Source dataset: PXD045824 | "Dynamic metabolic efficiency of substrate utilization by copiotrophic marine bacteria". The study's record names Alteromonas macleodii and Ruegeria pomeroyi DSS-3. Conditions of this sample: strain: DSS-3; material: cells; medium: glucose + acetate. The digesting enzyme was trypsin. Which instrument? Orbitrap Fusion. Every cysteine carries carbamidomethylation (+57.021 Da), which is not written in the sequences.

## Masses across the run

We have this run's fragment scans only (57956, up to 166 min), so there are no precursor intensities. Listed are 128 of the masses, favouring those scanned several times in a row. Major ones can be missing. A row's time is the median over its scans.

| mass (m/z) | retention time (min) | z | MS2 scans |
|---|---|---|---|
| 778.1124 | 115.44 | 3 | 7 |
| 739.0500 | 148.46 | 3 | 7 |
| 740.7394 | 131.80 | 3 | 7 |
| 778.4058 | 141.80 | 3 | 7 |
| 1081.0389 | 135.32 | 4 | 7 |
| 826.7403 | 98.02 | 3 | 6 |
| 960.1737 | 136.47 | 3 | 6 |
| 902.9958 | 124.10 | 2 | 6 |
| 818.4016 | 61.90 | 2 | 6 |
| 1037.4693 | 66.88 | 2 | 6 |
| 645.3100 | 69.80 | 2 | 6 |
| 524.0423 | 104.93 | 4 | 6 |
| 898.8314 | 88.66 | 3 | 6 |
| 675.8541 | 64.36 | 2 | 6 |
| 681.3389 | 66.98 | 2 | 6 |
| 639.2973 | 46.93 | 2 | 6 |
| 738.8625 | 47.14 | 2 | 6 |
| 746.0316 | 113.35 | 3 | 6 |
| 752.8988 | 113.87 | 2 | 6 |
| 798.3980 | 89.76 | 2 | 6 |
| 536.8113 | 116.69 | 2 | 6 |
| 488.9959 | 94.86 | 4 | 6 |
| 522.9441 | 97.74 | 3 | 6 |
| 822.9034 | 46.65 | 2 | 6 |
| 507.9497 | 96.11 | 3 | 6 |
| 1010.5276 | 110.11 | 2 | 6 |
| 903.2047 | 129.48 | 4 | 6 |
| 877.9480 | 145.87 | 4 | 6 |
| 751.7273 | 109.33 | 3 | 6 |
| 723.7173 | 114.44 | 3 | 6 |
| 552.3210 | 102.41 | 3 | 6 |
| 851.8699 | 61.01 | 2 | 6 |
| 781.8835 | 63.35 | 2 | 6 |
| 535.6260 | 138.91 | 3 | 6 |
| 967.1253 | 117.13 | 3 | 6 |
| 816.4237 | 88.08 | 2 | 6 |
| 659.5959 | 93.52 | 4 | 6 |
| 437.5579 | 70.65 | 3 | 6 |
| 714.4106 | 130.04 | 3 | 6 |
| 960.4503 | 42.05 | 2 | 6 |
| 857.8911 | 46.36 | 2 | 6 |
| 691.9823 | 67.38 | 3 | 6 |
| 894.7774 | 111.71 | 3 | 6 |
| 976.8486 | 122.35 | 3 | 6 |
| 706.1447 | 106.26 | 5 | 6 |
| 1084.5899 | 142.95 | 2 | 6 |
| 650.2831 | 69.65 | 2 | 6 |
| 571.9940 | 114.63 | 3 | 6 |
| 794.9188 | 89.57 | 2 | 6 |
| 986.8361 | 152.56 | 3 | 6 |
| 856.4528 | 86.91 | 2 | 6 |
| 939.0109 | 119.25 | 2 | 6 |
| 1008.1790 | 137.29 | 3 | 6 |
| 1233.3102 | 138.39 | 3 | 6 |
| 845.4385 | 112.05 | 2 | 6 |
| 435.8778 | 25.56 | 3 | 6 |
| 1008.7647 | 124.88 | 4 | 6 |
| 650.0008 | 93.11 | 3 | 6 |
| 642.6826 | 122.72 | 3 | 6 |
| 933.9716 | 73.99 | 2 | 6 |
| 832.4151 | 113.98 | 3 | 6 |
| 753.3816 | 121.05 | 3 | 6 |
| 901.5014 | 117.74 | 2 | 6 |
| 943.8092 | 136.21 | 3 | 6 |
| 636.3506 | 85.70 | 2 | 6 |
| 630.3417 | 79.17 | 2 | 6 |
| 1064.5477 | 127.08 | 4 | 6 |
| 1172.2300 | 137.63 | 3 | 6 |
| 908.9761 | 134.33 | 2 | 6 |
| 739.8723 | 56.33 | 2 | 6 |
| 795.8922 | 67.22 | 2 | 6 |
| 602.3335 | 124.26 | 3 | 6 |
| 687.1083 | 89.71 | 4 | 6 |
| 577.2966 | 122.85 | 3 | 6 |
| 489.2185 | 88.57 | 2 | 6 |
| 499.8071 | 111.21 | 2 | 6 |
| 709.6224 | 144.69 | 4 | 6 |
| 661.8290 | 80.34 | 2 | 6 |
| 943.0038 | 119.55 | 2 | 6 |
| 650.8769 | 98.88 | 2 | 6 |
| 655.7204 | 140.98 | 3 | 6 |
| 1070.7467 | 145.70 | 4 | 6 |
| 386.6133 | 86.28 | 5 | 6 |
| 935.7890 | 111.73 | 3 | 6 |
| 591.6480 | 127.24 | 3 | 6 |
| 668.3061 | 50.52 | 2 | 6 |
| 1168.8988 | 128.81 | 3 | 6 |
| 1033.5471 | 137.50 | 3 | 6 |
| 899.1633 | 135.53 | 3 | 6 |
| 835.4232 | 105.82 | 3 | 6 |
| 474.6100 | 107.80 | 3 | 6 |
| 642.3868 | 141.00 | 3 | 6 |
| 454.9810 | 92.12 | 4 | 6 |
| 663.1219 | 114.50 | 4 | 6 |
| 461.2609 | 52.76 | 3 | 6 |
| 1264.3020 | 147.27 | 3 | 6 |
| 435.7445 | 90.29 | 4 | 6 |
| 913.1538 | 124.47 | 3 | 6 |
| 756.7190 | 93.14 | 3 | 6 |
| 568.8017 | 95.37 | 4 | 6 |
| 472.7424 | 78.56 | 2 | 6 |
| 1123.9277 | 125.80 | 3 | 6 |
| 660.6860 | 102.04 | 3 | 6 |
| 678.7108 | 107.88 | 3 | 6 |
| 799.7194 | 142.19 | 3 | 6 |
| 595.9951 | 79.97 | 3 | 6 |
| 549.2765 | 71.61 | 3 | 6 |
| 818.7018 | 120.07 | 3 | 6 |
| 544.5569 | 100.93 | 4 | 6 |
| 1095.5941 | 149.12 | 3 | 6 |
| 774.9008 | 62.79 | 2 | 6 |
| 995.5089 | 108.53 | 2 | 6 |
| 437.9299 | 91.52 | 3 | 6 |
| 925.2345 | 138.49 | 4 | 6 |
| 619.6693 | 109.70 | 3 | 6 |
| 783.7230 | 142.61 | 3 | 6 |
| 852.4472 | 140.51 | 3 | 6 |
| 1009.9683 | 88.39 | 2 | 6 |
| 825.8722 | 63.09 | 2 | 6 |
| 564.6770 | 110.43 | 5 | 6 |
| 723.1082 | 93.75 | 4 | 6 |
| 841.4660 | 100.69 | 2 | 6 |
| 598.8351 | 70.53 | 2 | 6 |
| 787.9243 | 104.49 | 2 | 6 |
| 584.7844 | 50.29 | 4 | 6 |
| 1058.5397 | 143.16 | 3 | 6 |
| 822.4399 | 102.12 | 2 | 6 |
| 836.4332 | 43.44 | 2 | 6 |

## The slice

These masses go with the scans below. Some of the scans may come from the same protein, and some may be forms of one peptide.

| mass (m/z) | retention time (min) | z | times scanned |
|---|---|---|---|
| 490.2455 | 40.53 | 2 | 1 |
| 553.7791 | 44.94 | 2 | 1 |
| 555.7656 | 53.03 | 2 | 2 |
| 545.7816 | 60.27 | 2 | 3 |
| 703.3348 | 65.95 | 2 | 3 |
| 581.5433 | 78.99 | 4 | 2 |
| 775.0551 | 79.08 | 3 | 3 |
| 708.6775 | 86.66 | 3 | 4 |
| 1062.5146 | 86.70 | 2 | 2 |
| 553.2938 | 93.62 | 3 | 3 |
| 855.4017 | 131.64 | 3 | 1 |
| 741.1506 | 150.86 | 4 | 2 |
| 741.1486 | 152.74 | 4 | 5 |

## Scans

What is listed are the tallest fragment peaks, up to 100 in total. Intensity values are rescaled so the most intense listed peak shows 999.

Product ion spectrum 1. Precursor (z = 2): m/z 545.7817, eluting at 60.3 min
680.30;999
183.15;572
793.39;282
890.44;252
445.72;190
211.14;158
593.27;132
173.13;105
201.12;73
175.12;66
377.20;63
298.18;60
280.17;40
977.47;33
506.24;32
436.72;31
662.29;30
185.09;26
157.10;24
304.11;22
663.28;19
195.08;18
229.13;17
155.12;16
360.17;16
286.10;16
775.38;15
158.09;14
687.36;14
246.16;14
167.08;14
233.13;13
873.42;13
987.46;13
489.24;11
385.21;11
ID: LSPISSEMAR
Estimated confidence: 99%
From: Tryptophan--tRNA ligase (trpS, Q5LWF0)
Fragment ions:
y6: 680.30
PI-28 internal: 183.15
y7: 793.39
y8: 890.44
y8^2: 445.72
PI internal: 211.14
y5: 593.27
a2: 173.13
b2: 201.12
y1: 175.12
y3: 377.20
b3: 298.18
b3-18: 280.17
y9: 977.47
y8-18^2: 436.72
y6-18: 662.29
SP internal: 185.09
SP-28 internal: 157.10
SSE internal: 304.11
y6-17: 663.28
y2-17: 229.13
y3-17: 360.17
SSE-18 internal: 286.10
y7-18: 775.38
y1-17: 158.09
y2: 246.16
SP-18 internal: 167.08
y8-17: 873.42
y9^2: 489.24
SPIS internal: 385.21

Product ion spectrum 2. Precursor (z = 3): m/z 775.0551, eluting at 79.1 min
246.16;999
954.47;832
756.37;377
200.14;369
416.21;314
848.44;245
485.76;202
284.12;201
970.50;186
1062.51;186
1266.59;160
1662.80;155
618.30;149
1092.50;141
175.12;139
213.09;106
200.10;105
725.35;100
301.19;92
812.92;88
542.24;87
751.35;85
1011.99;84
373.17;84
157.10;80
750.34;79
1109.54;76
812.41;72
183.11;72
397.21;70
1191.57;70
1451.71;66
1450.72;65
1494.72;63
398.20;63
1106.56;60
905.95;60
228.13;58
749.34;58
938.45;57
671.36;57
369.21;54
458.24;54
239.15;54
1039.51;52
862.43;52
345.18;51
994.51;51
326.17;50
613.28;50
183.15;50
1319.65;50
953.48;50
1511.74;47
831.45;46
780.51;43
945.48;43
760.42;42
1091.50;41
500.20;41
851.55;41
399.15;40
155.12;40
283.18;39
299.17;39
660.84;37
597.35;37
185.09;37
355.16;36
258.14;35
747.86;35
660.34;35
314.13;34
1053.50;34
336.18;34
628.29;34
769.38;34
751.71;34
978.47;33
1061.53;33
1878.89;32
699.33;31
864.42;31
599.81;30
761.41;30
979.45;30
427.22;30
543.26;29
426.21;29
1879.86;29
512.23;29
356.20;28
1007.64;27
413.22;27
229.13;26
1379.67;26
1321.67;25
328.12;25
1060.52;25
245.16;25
ID: AKTDPDALPSEIDGLEGRPDAR
Estimated confidence: 99%
From: Tryptophan--tRNA ligase (trpS, Q5LWF0)
Fragment ions:
y2: 246.16
y18^2: 954.47
y14^2: 756.37
b2: 200.14
b4: 416.21
y16^2: 848.44
y9^2: 485.76
PDA internal: 284.12
y9: 970.50
y20^2: 1062.51
y1: 175.12
DP internal: 213.09
b3: 301.19
y15^2: 812.92
PSEID internal: 542.24
y19^2: 1011.99
PS-28 internal: 157.10
b8: 812.41
b2-17: 183.11
PDAL internal: 397.21
y14-17: 1494.72
b4-18: 398.20
y17^2: 905.95
y6: 671.36
ALPS internal: 369.21
y4: 458.24
b20^2: 1039.51
KTD internal: 345.18
y9-17: 953.48
y14: 1511.74
y18-18^2: 945.48
DPDA internal: 399.15
b3-18: 283.18
PS internal: 185.09
y14-17^2: 747.86
TDP internal: 314.13
y20-18^2: 1053.50
y6^2: 336.18
b6: 628.29
p-17^3: 769.38
b7: 699.33
y11^2: 599.81
LPSE internal: 427.22
GRPD internal: 426.21
y2-17: 229.13
DPD internal: 328.12

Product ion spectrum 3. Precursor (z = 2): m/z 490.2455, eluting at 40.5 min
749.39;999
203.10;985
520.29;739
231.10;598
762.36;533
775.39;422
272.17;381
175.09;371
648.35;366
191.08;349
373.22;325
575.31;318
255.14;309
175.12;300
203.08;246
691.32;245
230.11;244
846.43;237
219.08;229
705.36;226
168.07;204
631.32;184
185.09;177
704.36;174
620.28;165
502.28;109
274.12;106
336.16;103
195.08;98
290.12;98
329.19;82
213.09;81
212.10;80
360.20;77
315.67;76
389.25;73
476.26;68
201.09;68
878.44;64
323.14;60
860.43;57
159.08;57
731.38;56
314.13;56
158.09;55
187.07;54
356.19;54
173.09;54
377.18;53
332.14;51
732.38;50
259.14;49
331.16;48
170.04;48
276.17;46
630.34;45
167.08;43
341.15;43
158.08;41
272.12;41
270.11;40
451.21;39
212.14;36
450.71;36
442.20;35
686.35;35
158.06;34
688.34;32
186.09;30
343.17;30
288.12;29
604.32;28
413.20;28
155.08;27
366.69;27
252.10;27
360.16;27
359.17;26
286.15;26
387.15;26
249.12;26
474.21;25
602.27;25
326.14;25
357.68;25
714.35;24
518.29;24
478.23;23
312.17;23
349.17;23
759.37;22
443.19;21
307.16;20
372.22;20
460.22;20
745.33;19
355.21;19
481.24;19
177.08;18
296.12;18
ID: TETQFTPR
Estimated confidence: 99%
From: Tryptophan--tRNA ligase (trpS, Q5LWF0)
Fragment ions:
y6: 749.39
a2: 203.10
y4: 520.29
b2: 231.10
y2: 272.17
y5: 648.35
y3: 373.22
y2-17: 255.14
y1: 175.12
TQ internal: 230.11
y5-17: 631.32
y4-18: 502.28
b2-18: 213.09
TQ-18 internal: 212.10
y5-18^2: 315.67
y7: 878.44
y7-18: 860.43
y6-18: 731.38
b3-18: 314.13
y1-17: 158.09
y3-17: 356.19
TQF internal: 377.18
b3: 332.14
y5-18: 630.34
b4-18: 442.20
TQF-18 internal: 359.17
FT internal: 249.12
TQFT internal: 478.23
y3-18: 355.21
p-18^2: 481.24
Another precursor seems to contribute: MAAEGEITR/2 at m/z 489.24, with b2 203.08, b3 274.12, y2 276.17, y3 389.25, y4 518.29, y5 575.31, y6 704.36, y7 775.39, y8 846.43

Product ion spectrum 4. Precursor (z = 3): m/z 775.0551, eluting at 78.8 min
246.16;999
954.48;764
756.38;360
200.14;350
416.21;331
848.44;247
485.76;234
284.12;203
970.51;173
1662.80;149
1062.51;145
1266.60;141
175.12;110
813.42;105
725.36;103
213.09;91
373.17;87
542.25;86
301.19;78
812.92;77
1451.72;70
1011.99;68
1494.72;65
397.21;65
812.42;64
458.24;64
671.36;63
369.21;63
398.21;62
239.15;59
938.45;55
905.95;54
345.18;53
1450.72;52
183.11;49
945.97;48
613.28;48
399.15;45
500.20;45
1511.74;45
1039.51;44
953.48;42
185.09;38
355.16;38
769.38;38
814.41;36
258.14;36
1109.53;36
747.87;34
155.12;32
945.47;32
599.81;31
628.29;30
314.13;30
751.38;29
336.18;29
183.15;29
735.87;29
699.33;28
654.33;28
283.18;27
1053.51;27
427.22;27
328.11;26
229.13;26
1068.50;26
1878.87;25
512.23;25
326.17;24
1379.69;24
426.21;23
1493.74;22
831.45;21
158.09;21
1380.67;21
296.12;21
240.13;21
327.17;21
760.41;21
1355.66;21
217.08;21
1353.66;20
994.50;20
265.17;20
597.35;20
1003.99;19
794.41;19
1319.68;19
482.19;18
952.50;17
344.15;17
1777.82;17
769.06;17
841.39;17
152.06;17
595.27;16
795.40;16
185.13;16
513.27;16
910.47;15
Same precursor as scan 2 and at about the same time. The peaks in common include scan 2's y14, y14^2, y15^2, y16^2, y17^2, y18^2, y19^2 and y20^2.
ID: AKTDPDALPSEIDGLEGRPDAR
Estimated confidence: 99%
From: Tryptophan--tRNA ligase (trpS, Q5LWF0)
Fragment ions:
y2: 246.16
y18^2: 954.48
y14^2: 756.38
b2: 200.14
b4: 416.21
y16^2: 848.44
y9^2: 485.76
PDA internal: 284.12
y9: 970.51
y20^2: 1062.51
y1: 175.12
y15^2 M+1: 813.42
DP internal: 213.09
PSEID internal: 542.25
b3: 301.19
y15^2: 812.92
y19^2: 1011.99
y14-17: 1494.72
PDAL internal: 397.21
b8: 812.42
y4: 458.24
y6: 671.36
ALPS internal: 369.21
b4-18: 398.21
y17^2: 905.95
KTD internal: 345.18
b2-17: 183.11
y18-18^2 M+1: 945.97
DPDA internal: 399.15
y14: 1511.74
b20^2: 1039.51
y9-17: 953.48
PS internal: 185.09
p-17^3: 769.38
y14-17^2: 747.87
y18-18^2: 945.47
y11^2: 599.81
b6: 628.29
TDP internal: 314.13
y21^3: 751.38
y6^2: 336.18
b7: 699.33
y6-17: 654.33
b3-18: 283.18
y20-18^2: 1053.51
LPSE internal: 427.22
DPD internal: 328.11
y2-17: 229.13
y10-17: 1068.50
GRPD internal: 426.21
y14-18: 1493.74
y1-17: 158.09
TDP-18 internal: 296.12
KTD-18 internal: 327.17
TD internal: 217.08
b13: 1353.66
b8-18: 794.41
y9-18: 952.50
p-18^3: 769.06
AL internal: 185.13

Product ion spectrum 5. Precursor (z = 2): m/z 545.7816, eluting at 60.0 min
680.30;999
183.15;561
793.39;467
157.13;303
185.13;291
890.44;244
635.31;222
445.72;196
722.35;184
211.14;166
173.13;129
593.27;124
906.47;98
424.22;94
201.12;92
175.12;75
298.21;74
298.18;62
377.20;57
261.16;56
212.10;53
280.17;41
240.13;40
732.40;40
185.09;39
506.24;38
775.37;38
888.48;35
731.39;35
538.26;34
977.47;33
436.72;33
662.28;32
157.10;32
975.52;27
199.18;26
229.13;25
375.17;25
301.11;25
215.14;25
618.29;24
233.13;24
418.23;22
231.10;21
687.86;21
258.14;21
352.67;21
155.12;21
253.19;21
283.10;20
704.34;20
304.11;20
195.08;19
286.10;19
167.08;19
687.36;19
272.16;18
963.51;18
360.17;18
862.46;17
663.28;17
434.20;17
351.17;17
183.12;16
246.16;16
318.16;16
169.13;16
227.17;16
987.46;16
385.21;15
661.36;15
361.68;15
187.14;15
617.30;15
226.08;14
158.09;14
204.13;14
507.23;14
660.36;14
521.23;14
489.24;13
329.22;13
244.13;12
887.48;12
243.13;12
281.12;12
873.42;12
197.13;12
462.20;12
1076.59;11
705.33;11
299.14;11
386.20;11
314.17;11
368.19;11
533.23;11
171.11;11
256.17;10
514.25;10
The same precursor as scan 1 and at about the same time. The peaks in common include that scan's y3, y5, y6, y7, y8, y8^2, y9 and y9^2.
ID: LSPISSEMAR
Estimated confidence: 99%
From: Tryptophan--tRNA ligase (trpS, Q5LWF0)
Fragment ions:
y6: 680.30
PI-28 internal: 183.15
y7: 793.39
y8: 890.44
y8^2: 445.72
PI internal: 211.14
a2: 173.13
y5: 593.27
b2: 201.12
y1: 175.12
b3: 298.18
y3: 377.20
b3-18: 280.17
SP internal: 185.09
y4: 506.24
y7-18: 775.37
y9: 977.47
y8-18^2: 436.72
SP-28 internal: 157.10
y2-17: 229.13
SSE internal: 304.11
SSE-18 internal: 286.10
SP-18 internal: 167.08
y3-17: 360.17
y6-17: 663.28
y2: 246.16
SPIS internal: 385.21
y1-17: 158.09
y9^2: 489.24
y8-17: 873.42
PISSE internal: 514.25
Another precursor seems to contribute: ALLASPNYGGK/2 at m/z 545.80, with b2 185.13, y2 204.13, y3 261.16, b3 298.21, y4 424.22, y5 538.26, y6 635.31, y7 722.35, y9 906.47

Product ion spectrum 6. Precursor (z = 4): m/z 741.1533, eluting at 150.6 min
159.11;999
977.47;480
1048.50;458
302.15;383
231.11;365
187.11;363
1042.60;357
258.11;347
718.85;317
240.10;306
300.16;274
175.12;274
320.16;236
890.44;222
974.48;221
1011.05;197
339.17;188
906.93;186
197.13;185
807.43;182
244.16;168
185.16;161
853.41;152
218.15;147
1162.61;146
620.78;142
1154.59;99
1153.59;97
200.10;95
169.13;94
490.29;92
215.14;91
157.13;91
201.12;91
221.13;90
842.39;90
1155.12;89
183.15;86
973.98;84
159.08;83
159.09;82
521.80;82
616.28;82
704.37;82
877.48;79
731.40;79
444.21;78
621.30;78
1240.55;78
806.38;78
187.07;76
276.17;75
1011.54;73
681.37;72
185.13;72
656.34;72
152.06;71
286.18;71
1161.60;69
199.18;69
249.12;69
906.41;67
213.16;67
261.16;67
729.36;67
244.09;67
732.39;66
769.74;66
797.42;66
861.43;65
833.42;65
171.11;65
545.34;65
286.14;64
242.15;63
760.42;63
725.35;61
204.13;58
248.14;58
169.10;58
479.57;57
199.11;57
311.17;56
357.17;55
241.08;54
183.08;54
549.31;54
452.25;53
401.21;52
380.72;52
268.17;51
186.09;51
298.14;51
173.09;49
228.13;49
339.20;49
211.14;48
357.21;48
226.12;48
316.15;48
ID: SVEQVLADVGGKQFGEFKPMLAELAVAK
Estimated confidence: 90%
From: Tryptophan--tRNA ligase (trpS, Q5LWF0)
Fragment ions:
y3^2: 159.11
b2: 187.11
y10: 1042.60
LAD internal: 300.16
y19^2: 1011.05
VEQ-18 internal: 339.17
y2: 218.15
y2-17: 201.12
y10^2: 521.80
b4: 444.21
b13^2: 656.34
ADV internal: 286.14
AVA internal: 242.15
b2-18: 169.10
VEQ internal: 357.17
b3-18: 298.14
b3: 316.15

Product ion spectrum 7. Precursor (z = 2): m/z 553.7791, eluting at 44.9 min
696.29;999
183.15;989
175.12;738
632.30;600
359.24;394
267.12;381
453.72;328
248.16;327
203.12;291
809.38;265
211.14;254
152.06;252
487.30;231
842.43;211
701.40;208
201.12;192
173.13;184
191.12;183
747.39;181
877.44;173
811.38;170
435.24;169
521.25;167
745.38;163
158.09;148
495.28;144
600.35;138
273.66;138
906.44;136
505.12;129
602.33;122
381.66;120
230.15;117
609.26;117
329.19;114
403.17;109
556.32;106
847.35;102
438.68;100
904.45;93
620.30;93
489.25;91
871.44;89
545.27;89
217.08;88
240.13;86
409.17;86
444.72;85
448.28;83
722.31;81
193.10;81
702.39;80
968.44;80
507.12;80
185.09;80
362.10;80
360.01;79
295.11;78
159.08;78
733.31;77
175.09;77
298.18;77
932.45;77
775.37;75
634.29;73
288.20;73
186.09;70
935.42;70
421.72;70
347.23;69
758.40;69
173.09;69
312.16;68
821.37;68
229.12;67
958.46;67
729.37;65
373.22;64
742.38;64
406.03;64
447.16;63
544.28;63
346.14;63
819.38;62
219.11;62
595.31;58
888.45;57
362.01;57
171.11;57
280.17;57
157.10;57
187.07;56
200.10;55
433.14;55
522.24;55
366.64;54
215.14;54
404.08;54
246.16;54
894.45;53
Against scan 1, this peptide measures about 15.99 Da heavier. Shared peaks include scan 1's b2, b3, y1 and y2. Shifted by that mass, divided by the ion's charge: scan 1's y5 to 609.26, y6 to 696.29, y7 to 809.38, y8 to 906.44, y8^2 to 453.72.
ID: LSPISSEM[Oxidation]AR
Estimated confidence: 99%
From: Tryptophan--tRNA ligase (trpS, Q5LWF0)
Fragment ions:
y6: 696.29
y1: 175.12
y6-64: 632.30
y8^2: 453.72
y7: 809.38
y8-64: 842.43
b2: 201.12
a2: 173.13
y7-64: 745.38
y1-17: 158.09
y8: 906.44
y5: 609.26
y3-64: 329.19
a9: 904.45
p-17^2: 545.27
y8-18^2: 444.72
b3: 298.18
b9: 932.45
y8-64^2: 421.72
b3-18: 280.17
y4: 522.24
y2: 246.16
Another precursor seems to contribute: M[Oxidation]FDTM[Oxidation]TVTK/2 at m/z 553.25, with y2 248.16, b2 295.11, y3 347.23, y4 448.28, y5 595.31, y7 811.38, y8 958.46

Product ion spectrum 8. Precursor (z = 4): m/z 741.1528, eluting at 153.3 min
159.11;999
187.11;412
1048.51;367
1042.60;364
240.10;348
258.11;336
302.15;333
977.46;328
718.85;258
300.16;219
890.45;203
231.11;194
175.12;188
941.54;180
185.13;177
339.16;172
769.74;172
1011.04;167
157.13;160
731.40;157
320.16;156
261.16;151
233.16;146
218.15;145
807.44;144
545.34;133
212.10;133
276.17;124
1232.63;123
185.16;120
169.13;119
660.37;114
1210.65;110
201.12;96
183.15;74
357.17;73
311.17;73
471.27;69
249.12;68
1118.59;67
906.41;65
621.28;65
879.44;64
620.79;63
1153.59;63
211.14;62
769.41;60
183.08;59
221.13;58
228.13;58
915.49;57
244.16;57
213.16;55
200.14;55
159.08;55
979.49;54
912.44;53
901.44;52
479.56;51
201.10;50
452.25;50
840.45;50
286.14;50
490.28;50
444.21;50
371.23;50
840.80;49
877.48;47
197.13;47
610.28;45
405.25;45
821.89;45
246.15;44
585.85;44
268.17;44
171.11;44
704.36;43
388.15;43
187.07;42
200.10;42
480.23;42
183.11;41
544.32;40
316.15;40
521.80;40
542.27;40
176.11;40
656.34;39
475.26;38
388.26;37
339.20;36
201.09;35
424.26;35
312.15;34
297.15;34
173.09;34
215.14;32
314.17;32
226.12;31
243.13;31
The same precursor as scan 6, but 3 min later. The peaks in common include scan 6's b3, b4, b13^2, y2, y3^2, y10, y10^2 and y19^2.
ID: SVEQVLADVGGKQFGEFKPMLAELAVAK
Estimated confidence: 90%
From: Tryptophan--tRNA ligase (trpS, Q5LWF0)
Fragment ions:
y3^2: 159.11
b2: 187.11
y10: 1042.60
LAD internal: 300.16
VEQ-18 internal: 339.16
y19^2: 1011.04
y2: 218.15
y2-17: 201.12
VEQ internal: 357.17
y22^3: 769.41
b26^3: 915.49
y2-18: 200.14
ADV internal: 286.14
b4: 444.21
y4-17: 371.23
y11^2: 585.85
b3: 316.15
y10^2: 521.80
b13^2: 656.34
y4: 388.26
LAE internal: 314.17

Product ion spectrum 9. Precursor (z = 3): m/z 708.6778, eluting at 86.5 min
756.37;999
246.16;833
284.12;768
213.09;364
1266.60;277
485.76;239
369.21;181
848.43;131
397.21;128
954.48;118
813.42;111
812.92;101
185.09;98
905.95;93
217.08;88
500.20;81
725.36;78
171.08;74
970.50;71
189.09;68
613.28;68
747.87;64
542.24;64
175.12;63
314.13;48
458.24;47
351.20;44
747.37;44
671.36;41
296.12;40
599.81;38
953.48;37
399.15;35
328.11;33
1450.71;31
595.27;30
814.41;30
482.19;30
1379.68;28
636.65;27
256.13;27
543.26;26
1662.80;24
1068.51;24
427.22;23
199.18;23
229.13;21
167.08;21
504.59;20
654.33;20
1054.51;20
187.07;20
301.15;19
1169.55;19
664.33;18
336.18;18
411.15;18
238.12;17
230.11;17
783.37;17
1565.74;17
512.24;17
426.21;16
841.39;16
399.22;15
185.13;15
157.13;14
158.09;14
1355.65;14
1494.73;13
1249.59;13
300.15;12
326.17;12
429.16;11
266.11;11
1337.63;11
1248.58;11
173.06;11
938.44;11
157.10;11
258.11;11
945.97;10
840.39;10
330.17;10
Relative to scan 2, this peptide measures about 199.13 Da lighter. Recurring here: scan 2's y9, y9^2, y11^2, y14^2, y15^2, y16^2, y17^2 and y18^2. Shifted by that mass: that scan's b4 to 217.08 (b2 here), b6 to 429.16 (b4 here), b7 to 500.20 (b5 here), b8 to 613.28 (b6 here).
ID: TDPDALPSEIDGLEGRPDAR
Estimated confidence: 99%
From: Tryptophan--tRNA ligase (trpS, Q5LWF0)
Fragment ions:
y14^2: 756.37
y2: 246.16
PDA internal: 284.12
DP internal: 213.09
y9^2: 485.76
ALPS internal: 369.21
y16^2: 848.43
PDAL internal: 397.21
y18^2: 954.48
y15^2 M+1: 813.42
y15^2: 812.92
PS internal: 185.09
y17^2: 905.95
b2: 217.08
b5: 500.20
y9: 970.50
a2: 189.09
b6: 613.28
y14-17^2: 747.87
PSEID internal: 542.24
y1: 175.12
b3: 314.13
y4: 458.24
y14-18^2: 747.37
y6: 671.36
b3-18: 296.12
y11^2: 599.81
y9-17: 953.48
DPDA internal: 399.15
DPD internal: 328.11
b6-18: 595.27
b5-18: 482.19
y18^3: 636.65
y10-17: 1068.51
LPSE internal: 427.22
y2-17: 229.13
PS-18 internal: 167.08
y6-17: 654.33
DA internal: 187.07
y12^2: 664.33
y6^2: 336.18
b4-18: 411.15
y7-17: 783.37
GRPD internal: 426.21
IDGL internal: 399.22
AL internal: 185.13
AL-28 internal: 157.13
y1-17: 158.09
y14-17: 1494.73
DAL internal: 300.15
b4: 429.16
DG internal: 173.06
PS-28 internal: 157.10
y18-17^2: 945.97
SEI internal: 330.17

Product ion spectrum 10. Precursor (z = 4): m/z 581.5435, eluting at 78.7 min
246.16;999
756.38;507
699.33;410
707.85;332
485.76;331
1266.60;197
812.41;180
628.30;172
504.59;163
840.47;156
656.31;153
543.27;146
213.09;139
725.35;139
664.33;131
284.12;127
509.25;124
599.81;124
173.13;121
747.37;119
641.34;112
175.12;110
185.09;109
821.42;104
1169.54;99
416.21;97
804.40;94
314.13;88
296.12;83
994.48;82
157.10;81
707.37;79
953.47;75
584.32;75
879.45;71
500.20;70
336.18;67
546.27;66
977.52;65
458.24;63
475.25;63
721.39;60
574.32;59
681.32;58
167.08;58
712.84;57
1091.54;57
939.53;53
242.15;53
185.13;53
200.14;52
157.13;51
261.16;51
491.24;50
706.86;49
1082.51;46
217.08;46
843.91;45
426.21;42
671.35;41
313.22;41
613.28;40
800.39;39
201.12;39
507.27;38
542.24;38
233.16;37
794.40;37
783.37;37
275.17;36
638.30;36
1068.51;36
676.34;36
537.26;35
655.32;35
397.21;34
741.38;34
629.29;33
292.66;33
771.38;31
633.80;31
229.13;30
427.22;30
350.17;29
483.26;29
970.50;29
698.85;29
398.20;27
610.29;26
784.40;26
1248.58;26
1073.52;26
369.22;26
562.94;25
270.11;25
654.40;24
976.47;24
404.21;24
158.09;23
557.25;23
The same neutral mass as scan 2, in a different charge state and at about the same time. The peaks in common include scan 2's y2, y4, y6, y6^2, y9, y9^2, y11^2 and y14^2.
ID: AKTDPDALPSEIDGLEGRPDAR
Estimated confidence: 99%
From: Tryptophan--tRNA ligase (trpS, Q5LWF0)
Fragment ions:
y2: 246.16
y14^2: 756.38
b7: 699.33
y13^2: 707.85
y9^2: 485.76
b8: 812.41
y14^3: 504.59
y10^2: 543.27
DP internal: 213.09
y12^2: 664.33
PDA internal: 284.12
y11^2: 599.81
y14-18^2: 747.37
y1: 175.12
PS internal: 185.09
b4: 416.21
y15-17^2: 804.40
TDP internal: 314.13
TDP-18 internal: 296.12
PS-28 internal: 157.10
y9-17: 953.47
y6^2: 336.18
y4: 458.24
b7-18: 681.32
PS-18 internal: 167.08
AL internal: 185.13
b2: 200.14
AL-28 internal: 157.13
TD internal: 217.08
GRPD internal: 426.21
y6: 671.35
y7: 800.39
PSEID internal: 542.24
b8-18: 794.40
y7-17: 783.37
y10-17: 1068.51
PDAL internal: 397.21
y2-17: 229.13
LPSE internal: 427.22
b7^2: 350.17
y9: 970.50
y13-18^2: 698.85
b4-18: 398.20
b6-18: 610.29
ALPS internal: 369.22
y1-17: 158.09

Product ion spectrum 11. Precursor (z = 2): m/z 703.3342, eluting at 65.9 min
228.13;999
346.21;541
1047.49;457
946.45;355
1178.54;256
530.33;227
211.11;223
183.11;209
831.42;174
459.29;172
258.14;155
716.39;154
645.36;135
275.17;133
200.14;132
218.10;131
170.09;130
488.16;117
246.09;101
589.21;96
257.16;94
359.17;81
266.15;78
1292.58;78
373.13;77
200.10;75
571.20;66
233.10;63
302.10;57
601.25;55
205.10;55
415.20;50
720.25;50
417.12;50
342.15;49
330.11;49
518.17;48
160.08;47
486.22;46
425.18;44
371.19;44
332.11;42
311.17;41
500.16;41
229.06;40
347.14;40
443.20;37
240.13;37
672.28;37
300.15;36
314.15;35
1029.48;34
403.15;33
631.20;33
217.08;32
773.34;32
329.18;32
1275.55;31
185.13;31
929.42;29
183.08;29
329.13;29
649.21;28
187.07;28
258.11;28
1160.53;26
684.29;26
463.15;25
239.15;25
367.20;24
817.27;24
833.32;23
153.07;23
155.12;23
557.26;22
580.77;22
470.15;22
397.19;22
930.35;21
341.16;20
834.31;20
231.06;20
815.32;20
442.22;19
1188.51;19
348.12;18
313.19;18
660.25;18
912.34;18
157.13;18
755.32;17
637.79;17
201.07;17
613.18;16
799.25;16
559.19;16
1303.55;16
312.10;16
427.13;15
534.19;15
ID: INMTDDADAIAQK
Estimated confidence: 99%
From: Tryptophan--tRNA ligase (trpS, Q5LWF0)
Fragment ions:
b2: 228.13
y3: 346.21
y10: 1047.49
y9: 946.45
y11: 1178.54
y5: 530.33
b2-17: 211.11
y8: 831.42
y4: 459.29
y2-17: 258.14
y7: 716.39
y6: 645.36
y2: 275.17
a2: 200.14
NM-28 internal: 218.10
NM internal: 246.09
y2-18: 257.16
b3: 359.17
y12: 1292.58
DADA internal: 373.13
AQ internal: 200.10
MT internal: 233.10
DDA internal: 302.10
MT-28 internal: 205.10
DDAD internal: 417.12
b3-17: 342.15
ADAI internal: 371.19
TDD internal: 332.11
NMT internal: 347.14
b4-17: 443.20
DAI internal: 300.15
y10-18: 1029.48
TDDA internal: 403.15
TD internal: 217.08
y3-17: 329.18
y12-17: 1275.55
AI internal: 185.13
y9-17: 929.42
NMT-18 internal: 329.13
DA internal: 187.07
ADA internal: 258.11
y11-18: 1160.53
MTDD internal: 463.15
y11-18^2: 580.77
b9-17: 930.35
b3-18: 341.16
DD internal: 231.06
IAQ internal: 313.19
AI-28 internal: 157.13
y12-18^2: 637.79

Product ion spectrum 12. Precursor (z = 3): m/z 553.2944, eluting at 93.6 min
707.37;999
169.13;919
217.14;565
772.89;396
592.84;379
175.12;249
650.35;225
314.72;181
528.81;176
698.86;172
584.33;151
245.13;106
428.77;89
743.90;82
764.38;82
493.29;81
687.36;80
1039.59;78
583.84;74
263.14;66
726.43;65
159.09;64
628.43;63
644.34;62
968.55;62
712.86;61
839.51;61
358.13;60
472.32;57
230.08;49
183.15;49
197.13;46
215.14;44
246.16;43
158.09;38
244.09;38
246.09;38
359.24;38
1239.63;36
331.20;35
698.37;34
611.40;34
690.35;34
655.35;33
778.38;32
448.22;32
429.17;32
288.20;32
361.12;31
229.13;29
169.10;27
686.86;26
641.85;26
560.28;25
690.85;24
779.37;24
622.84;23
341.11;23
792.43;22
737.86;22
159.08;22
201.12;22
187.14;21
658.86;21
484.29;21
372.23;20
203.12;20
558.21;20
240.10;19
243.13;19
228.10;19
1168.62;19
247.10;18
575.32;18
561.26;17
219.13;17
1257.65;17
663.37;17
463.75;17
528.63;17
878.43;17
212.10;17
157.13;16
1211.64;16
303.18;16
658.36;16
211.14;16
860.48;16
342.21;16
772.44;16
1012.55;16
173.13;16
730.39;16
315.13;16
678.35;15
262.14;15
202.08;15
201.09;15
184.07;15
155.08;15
ID: LMNDQAEIDRILAR
Estimated confidence: 99%
From: Tryptophan--tRNA ligase (trpS, Q5LWF0)
Fragment ions:
y12^2: 707.37
a2: 217.14
y13^2: 772.89
y10^2: 592.84
y1: 175.12
y11^2: 650.35
y5^2: 314.72
y9^2: 528.81
y12-17^2: 698.86
y10-17^2: 584.33
b2: 245.13
y7^2: 428.77
y13-17^2: 764.38
y8^2: 493.29
y9-17: 1039.59
y10-18^2: 583.84
y6-17: 726.43
y5: 628.43
y8-17: 968.55
y7-17: 839.51
NDQ internal: 358.13
y4: 472.32
ND internal: 230.08
EI-28 internal: 215.14
y2: 246.16
y1-17: 158.09
DQ internal: 244.09
MN internal: 246.09
y3: 359.24
y12-18^2: 698.37
NDQA internal: 429.17
MND internal: 361.12
y2-17: 229.13
y11-17^2: 641.85
y8-18^2: 484.29
y6^2: 372.23
EI internal: 243.13
y3-17: 342.21
DQA internal: 315.13
ND-28 internal: 202.08
AE internal: 201.09

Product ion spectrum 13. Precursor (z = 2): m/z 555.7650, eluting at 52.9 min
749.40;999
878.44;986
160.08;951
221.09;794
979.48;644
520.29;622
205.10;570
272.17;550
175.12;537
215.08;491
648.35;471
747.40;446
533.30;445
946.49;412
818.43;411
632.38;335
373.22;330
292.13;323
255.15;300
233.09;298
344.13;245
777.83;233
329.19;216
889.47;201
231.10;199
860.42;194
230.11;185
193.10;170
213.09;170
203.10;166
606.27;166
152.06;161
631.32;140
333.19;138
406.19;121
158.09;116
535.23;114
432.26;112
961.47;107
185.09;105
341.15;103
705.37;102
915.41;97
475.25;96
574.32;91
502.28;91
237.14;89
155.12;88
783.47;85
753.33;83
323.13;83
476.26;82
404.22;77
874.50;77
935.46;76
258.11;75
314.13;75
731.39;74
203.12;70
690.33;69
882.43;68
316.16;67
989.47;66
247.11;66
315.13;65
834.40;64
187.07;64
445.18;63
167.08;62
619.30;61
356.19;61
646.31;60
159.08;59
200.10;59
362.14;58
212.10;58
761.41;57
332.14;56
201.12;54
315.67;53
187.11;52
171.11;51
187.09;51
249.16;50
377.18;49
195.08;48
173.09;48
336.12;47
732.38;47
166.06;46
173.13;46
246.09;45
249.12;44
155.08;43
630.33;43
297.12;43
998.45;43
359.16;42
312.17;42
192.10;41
Relative to scan 3, this peptide measures about 131.04 Da heavier. The peaks in common include that scan's y1, y2, y3, y4, y5, y6 and y7. Moved by the same mass: scan 3's b2 to 362.14 (b3 here).
ID: MTETQFTPR
Estimated confidence: 99%
From: Tryptophan--tRNA ligase (trpS, Q5LWF0)
Fragment ions:
y6: 749.40
y7: 878.44
y8: 979.48
y4: 520.29
a2: 205.10
y2: 272.17
y1: 175.12
b2-18: 215.08
y5: 648.35
y3: 373.22
y2-17: 255.15
b2: 233.09
b3-18: 344.13
TE internal: 231.10
y7-18: 860.42
TQ internal: 230.11
TE-18 internal: 213.09
TE-28 internal: 203.10
y5-17: 631.32
y1-17: 158.09
y8-18: 961.47
y4-18: 502.28
TET-18 internal: 314.13
y6-18: 731.39
y5-17^2: 316.16
b4-18: 445.18
y3-17: 356.19
b3: 362.14
TQ-18 internal: 212.10
TET internal: 332.14
y5-18^2: 315.67
TQF internal: 377.18
FT internal: 249.12
y5-18: 630.33
Another precursor seems to contribute: YGAADVTVSAR/2 at m/z 555.28, with b2 221.09, b3 292.13, y3 333.19, y4 432.26, y5 533.30, y6 632.38, y7 747.40, y8 818.43, y9 889.47, y10 946.49

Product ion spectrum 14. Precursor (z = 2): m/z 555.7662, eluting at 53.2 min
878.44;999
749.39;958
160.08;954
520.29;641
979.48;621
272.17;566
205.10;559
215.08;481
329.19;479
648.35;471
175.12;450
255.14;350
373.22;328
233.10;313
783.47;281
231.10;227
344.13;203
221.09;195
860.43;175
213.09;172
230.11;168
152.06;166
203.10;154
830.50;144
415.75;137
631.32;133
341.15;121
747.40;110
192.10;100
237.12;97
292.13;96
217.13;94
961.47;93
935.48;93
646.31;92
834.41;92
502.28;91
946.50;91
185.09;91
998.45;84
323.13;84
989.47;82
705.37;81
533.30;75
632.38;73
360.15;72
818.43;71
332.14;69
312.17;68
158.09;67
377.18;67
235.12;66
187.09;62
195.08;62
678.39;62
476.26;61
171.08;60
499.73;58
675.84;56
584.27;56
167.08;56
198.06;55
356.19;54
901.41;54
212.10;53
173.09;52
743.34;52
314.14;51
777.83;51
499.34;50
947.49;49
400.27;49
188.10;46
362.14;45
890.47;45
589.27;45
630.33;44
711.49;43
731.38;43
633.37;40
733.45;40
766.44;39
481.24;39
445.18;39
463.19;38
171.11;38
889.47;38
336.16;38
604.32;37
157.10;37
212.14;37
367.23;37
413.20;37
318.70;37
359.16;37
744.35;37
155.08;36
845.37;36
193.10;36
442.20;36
Same precursor as scan 13 and at about the same time. The peaks in common include that scan's y1, y2, y3, y4, y5, y6, y7 and y8.
ID: MTETQFTPR
Estimated confidence: 99%
From: Tryptophan--tRNA ligase (trpS, Q5LWF0)
Fragment ions:
y7: 878.44
y6: 749.39
y4: 520.29
y8: 979.48
y2: 272.17
a2: 205.10
b2-18: 215.08
y5: 648.35
y1: 175.12
y2-17: 255.14
y3: 373.22
b2: 233.10
TE internal: 231.10
b3-18: 344.13
y7-18: 860.43
TE-18 internal: 213.09
TQ internal: 230.11
TE-28 internal: 203.10
y5-17: 631.32
y8-18: 961.47
y4-18: 502.28
TET internal: 332.14
y1-17: 158.09
TQF internal: 377.18
y3-17: 356.19
TQ-18 internal: 212.10
TET-18 internal: 314.14
b3: 362.14
y6-18: 731.38
y8-18^2: 481.24
b4-18: 445.18
b4: 463.19
Another precursor seems to contribute: YGAADVTVSAR/2 at m/z 555.28, with b2 221.09, b3 292.13, y5 533.30, y7 747.40, y8 818.43

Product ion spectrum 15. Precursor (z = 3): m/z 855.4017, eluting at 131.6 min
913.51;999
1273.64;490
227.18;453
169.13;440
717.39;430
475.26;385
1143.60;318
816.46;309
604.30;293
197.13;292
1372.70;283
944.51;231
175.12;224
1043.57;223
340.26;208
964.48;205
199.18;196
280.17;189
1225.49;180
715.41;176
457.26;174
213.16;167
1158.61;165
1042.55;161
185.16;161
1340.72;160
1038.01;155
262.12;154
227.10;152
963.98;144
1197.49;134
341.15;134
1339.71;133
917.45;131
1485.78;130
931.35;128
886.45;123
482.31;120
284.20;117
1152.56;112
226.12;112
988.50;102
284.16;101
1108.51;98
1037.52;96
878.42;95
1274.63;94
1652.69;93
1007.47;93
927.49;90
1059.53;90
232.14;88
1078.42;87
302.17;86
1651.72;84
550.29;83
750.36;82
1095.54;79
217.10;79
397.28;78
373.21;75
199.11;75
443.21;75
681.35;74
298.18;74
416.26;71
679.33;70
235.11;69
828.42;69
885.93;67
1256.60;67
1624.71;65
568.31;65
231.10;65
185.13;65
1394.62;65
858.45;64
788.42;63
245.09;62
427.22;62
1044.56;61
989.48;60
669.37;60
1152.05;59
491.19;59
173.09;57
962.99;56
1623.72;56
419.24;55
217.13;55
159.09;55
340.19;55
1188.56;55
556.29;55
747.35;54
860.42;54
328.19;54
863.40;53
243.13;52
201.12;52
ID: FNNDFGVDFFPVTEPVIEGAATR with a sodium ion in place of a proton (+21.982 Da); the site is not settled
Estimated confidence: 90%
From: Tryptophan--tRNA ligase (trpS, Q5LWF0)
Fragment ions:
y9: 913.51
y7: 717.39
y5: 475.26
y11: 1143.60
y8: 816.46
y6: 604.30
y1: 175.12
y18^2 M+1: 964.48
PVT-18 internal: 280.17
b10: 1225.49
y9^2: 457.26
y10: 1042.55
y13 M+1: 1340.72
y19^2 M+1: 1038.01
b2: 262.12
y18^2: 963.98
a10: 1197.49
y13: 1339.71
b8: 931.35
y19^2: 1037.52
b9: 1078.42
b14: 1651.72
PVT internal: 298.18
y16^2: 885.93
a14 M+1: 1624.71
b2-17: 245.09
PVTE internal: 427.22
y21^2: 1152.05
b4: 491.19
a14: 1623.72

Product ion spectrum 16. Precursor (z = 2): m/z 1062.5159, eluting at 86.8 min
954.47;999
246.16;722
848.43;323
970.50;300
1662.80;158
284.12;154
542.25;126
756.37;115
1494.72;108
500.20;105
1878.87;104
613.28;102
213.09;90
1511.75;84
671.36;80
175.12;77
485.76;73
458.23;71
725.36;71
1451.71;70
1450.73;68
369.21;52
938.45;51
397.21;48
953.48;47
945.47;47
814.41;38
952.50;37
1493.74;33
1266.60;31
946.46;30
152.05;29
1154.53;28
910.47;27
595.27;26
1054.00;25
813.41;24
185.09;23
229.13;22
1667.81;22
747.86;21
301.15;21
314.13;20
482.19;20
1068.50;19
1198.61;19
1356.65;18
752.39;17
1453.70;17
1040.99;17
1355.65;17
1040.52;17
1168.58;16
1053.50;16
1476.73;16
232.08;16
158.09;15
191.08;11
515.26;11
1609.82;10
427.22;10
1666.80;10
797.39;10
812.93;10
Same neutral mass as scan 9, at another charge and at about the same time. The peaks in common include that scan's y2, y4, y6, y9, y14^2, y15^2, y16^2 and y18^2.
ID: TDPDALPSEIDGLEGRPDAR
Estimated confidence: 99%
From: Tryptophan--tRNA ligase (trpS, Q5LWF0)
Fragment ions:
y18^2: 954.47
y2: 246.16
y16^2: 848.43
y9: 970.50
PDA internal: 284.12
PSEID internal: 542.25
y14^2: 756.37
y14-17: 1494.72
b5: 500.20
b18: 1878.87
b6: 613.28
DP internal: 213.09
y14: 1511.75
y6: 671.36
y1: 175.12
y4: 458.23
ALPS internal: 369.21
PDAL internal: 397.21
y9-17: 953.48
y18-18^2: 945.47
y9-18: 952.50
y14-18: 1493.74
b11: 1154.53
b6-18: 595.27
p-17^2: 1054.00
PS internal: 185.09
y2-17: 229.13
y14-17^2: 747.86
b3: 314.13
b5-18: 482.19
y10-17: 1068.50
y11: 1198.61
p-18^2: 1053.50
y1-17: 158.09
LPSE internal: 427.22
b16: 1666.80
y15^2: 812.93

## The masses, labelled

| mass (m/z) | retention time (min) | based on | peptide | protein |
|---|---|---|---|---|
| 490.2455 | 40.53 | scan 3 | TETQFTPR | trpS |
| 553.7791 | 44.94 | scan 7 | LSPISSEM[Oxidation]AR | trpS |
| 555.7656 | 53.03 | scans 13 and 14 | MTETQFTPR | trpS |
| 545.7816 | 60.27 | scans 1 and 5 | LSPISSEMAR | trpS |
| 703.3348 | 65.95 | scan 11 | INMTDDADAIAQK | trpS |
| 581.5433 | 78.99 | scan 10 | AKTDPDALPSEIDGLEGRPDAR | trpS |
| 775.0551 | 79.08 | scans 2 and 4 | AKTDPDALPSEIDGLEGRPDAR | trpS |
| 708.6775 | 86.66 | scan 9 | TDPDALPSEIDGLEGRPDAR | trpS |
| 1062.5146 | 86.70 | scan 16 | TDPDALPSEIDGLEGRPDAR | trpS |
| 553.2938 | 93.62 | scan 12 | LMNDQAEIDRILAR | trpS |
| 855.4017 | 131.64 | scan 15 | FNNDFGVDFFPVTEPVIEGAATR and a sodium ion in place of a proton (+21.982 Da), position not fixed by the fragments | trpS |
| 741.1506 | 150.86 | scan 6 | SVEQVLADVGGKQFGEFKPMLAELAVAK | trpS |
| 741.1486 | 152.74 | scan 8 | SVEQVLADVGGKQFGEFKPMLAELAVAK | trpS |

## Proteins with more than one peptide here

- Scans 1, 2, 3, 4, 5, 6, 7, 8, 9, 10, 11, 12, 13, 14, 15 and 16: 9 peptides of Tryptophan--tRNA ligase (trpS, Q5LWF0). These scans cover residues 1-9, 169-191, 213-225, 229-250 and 263-314 of its 338 residues.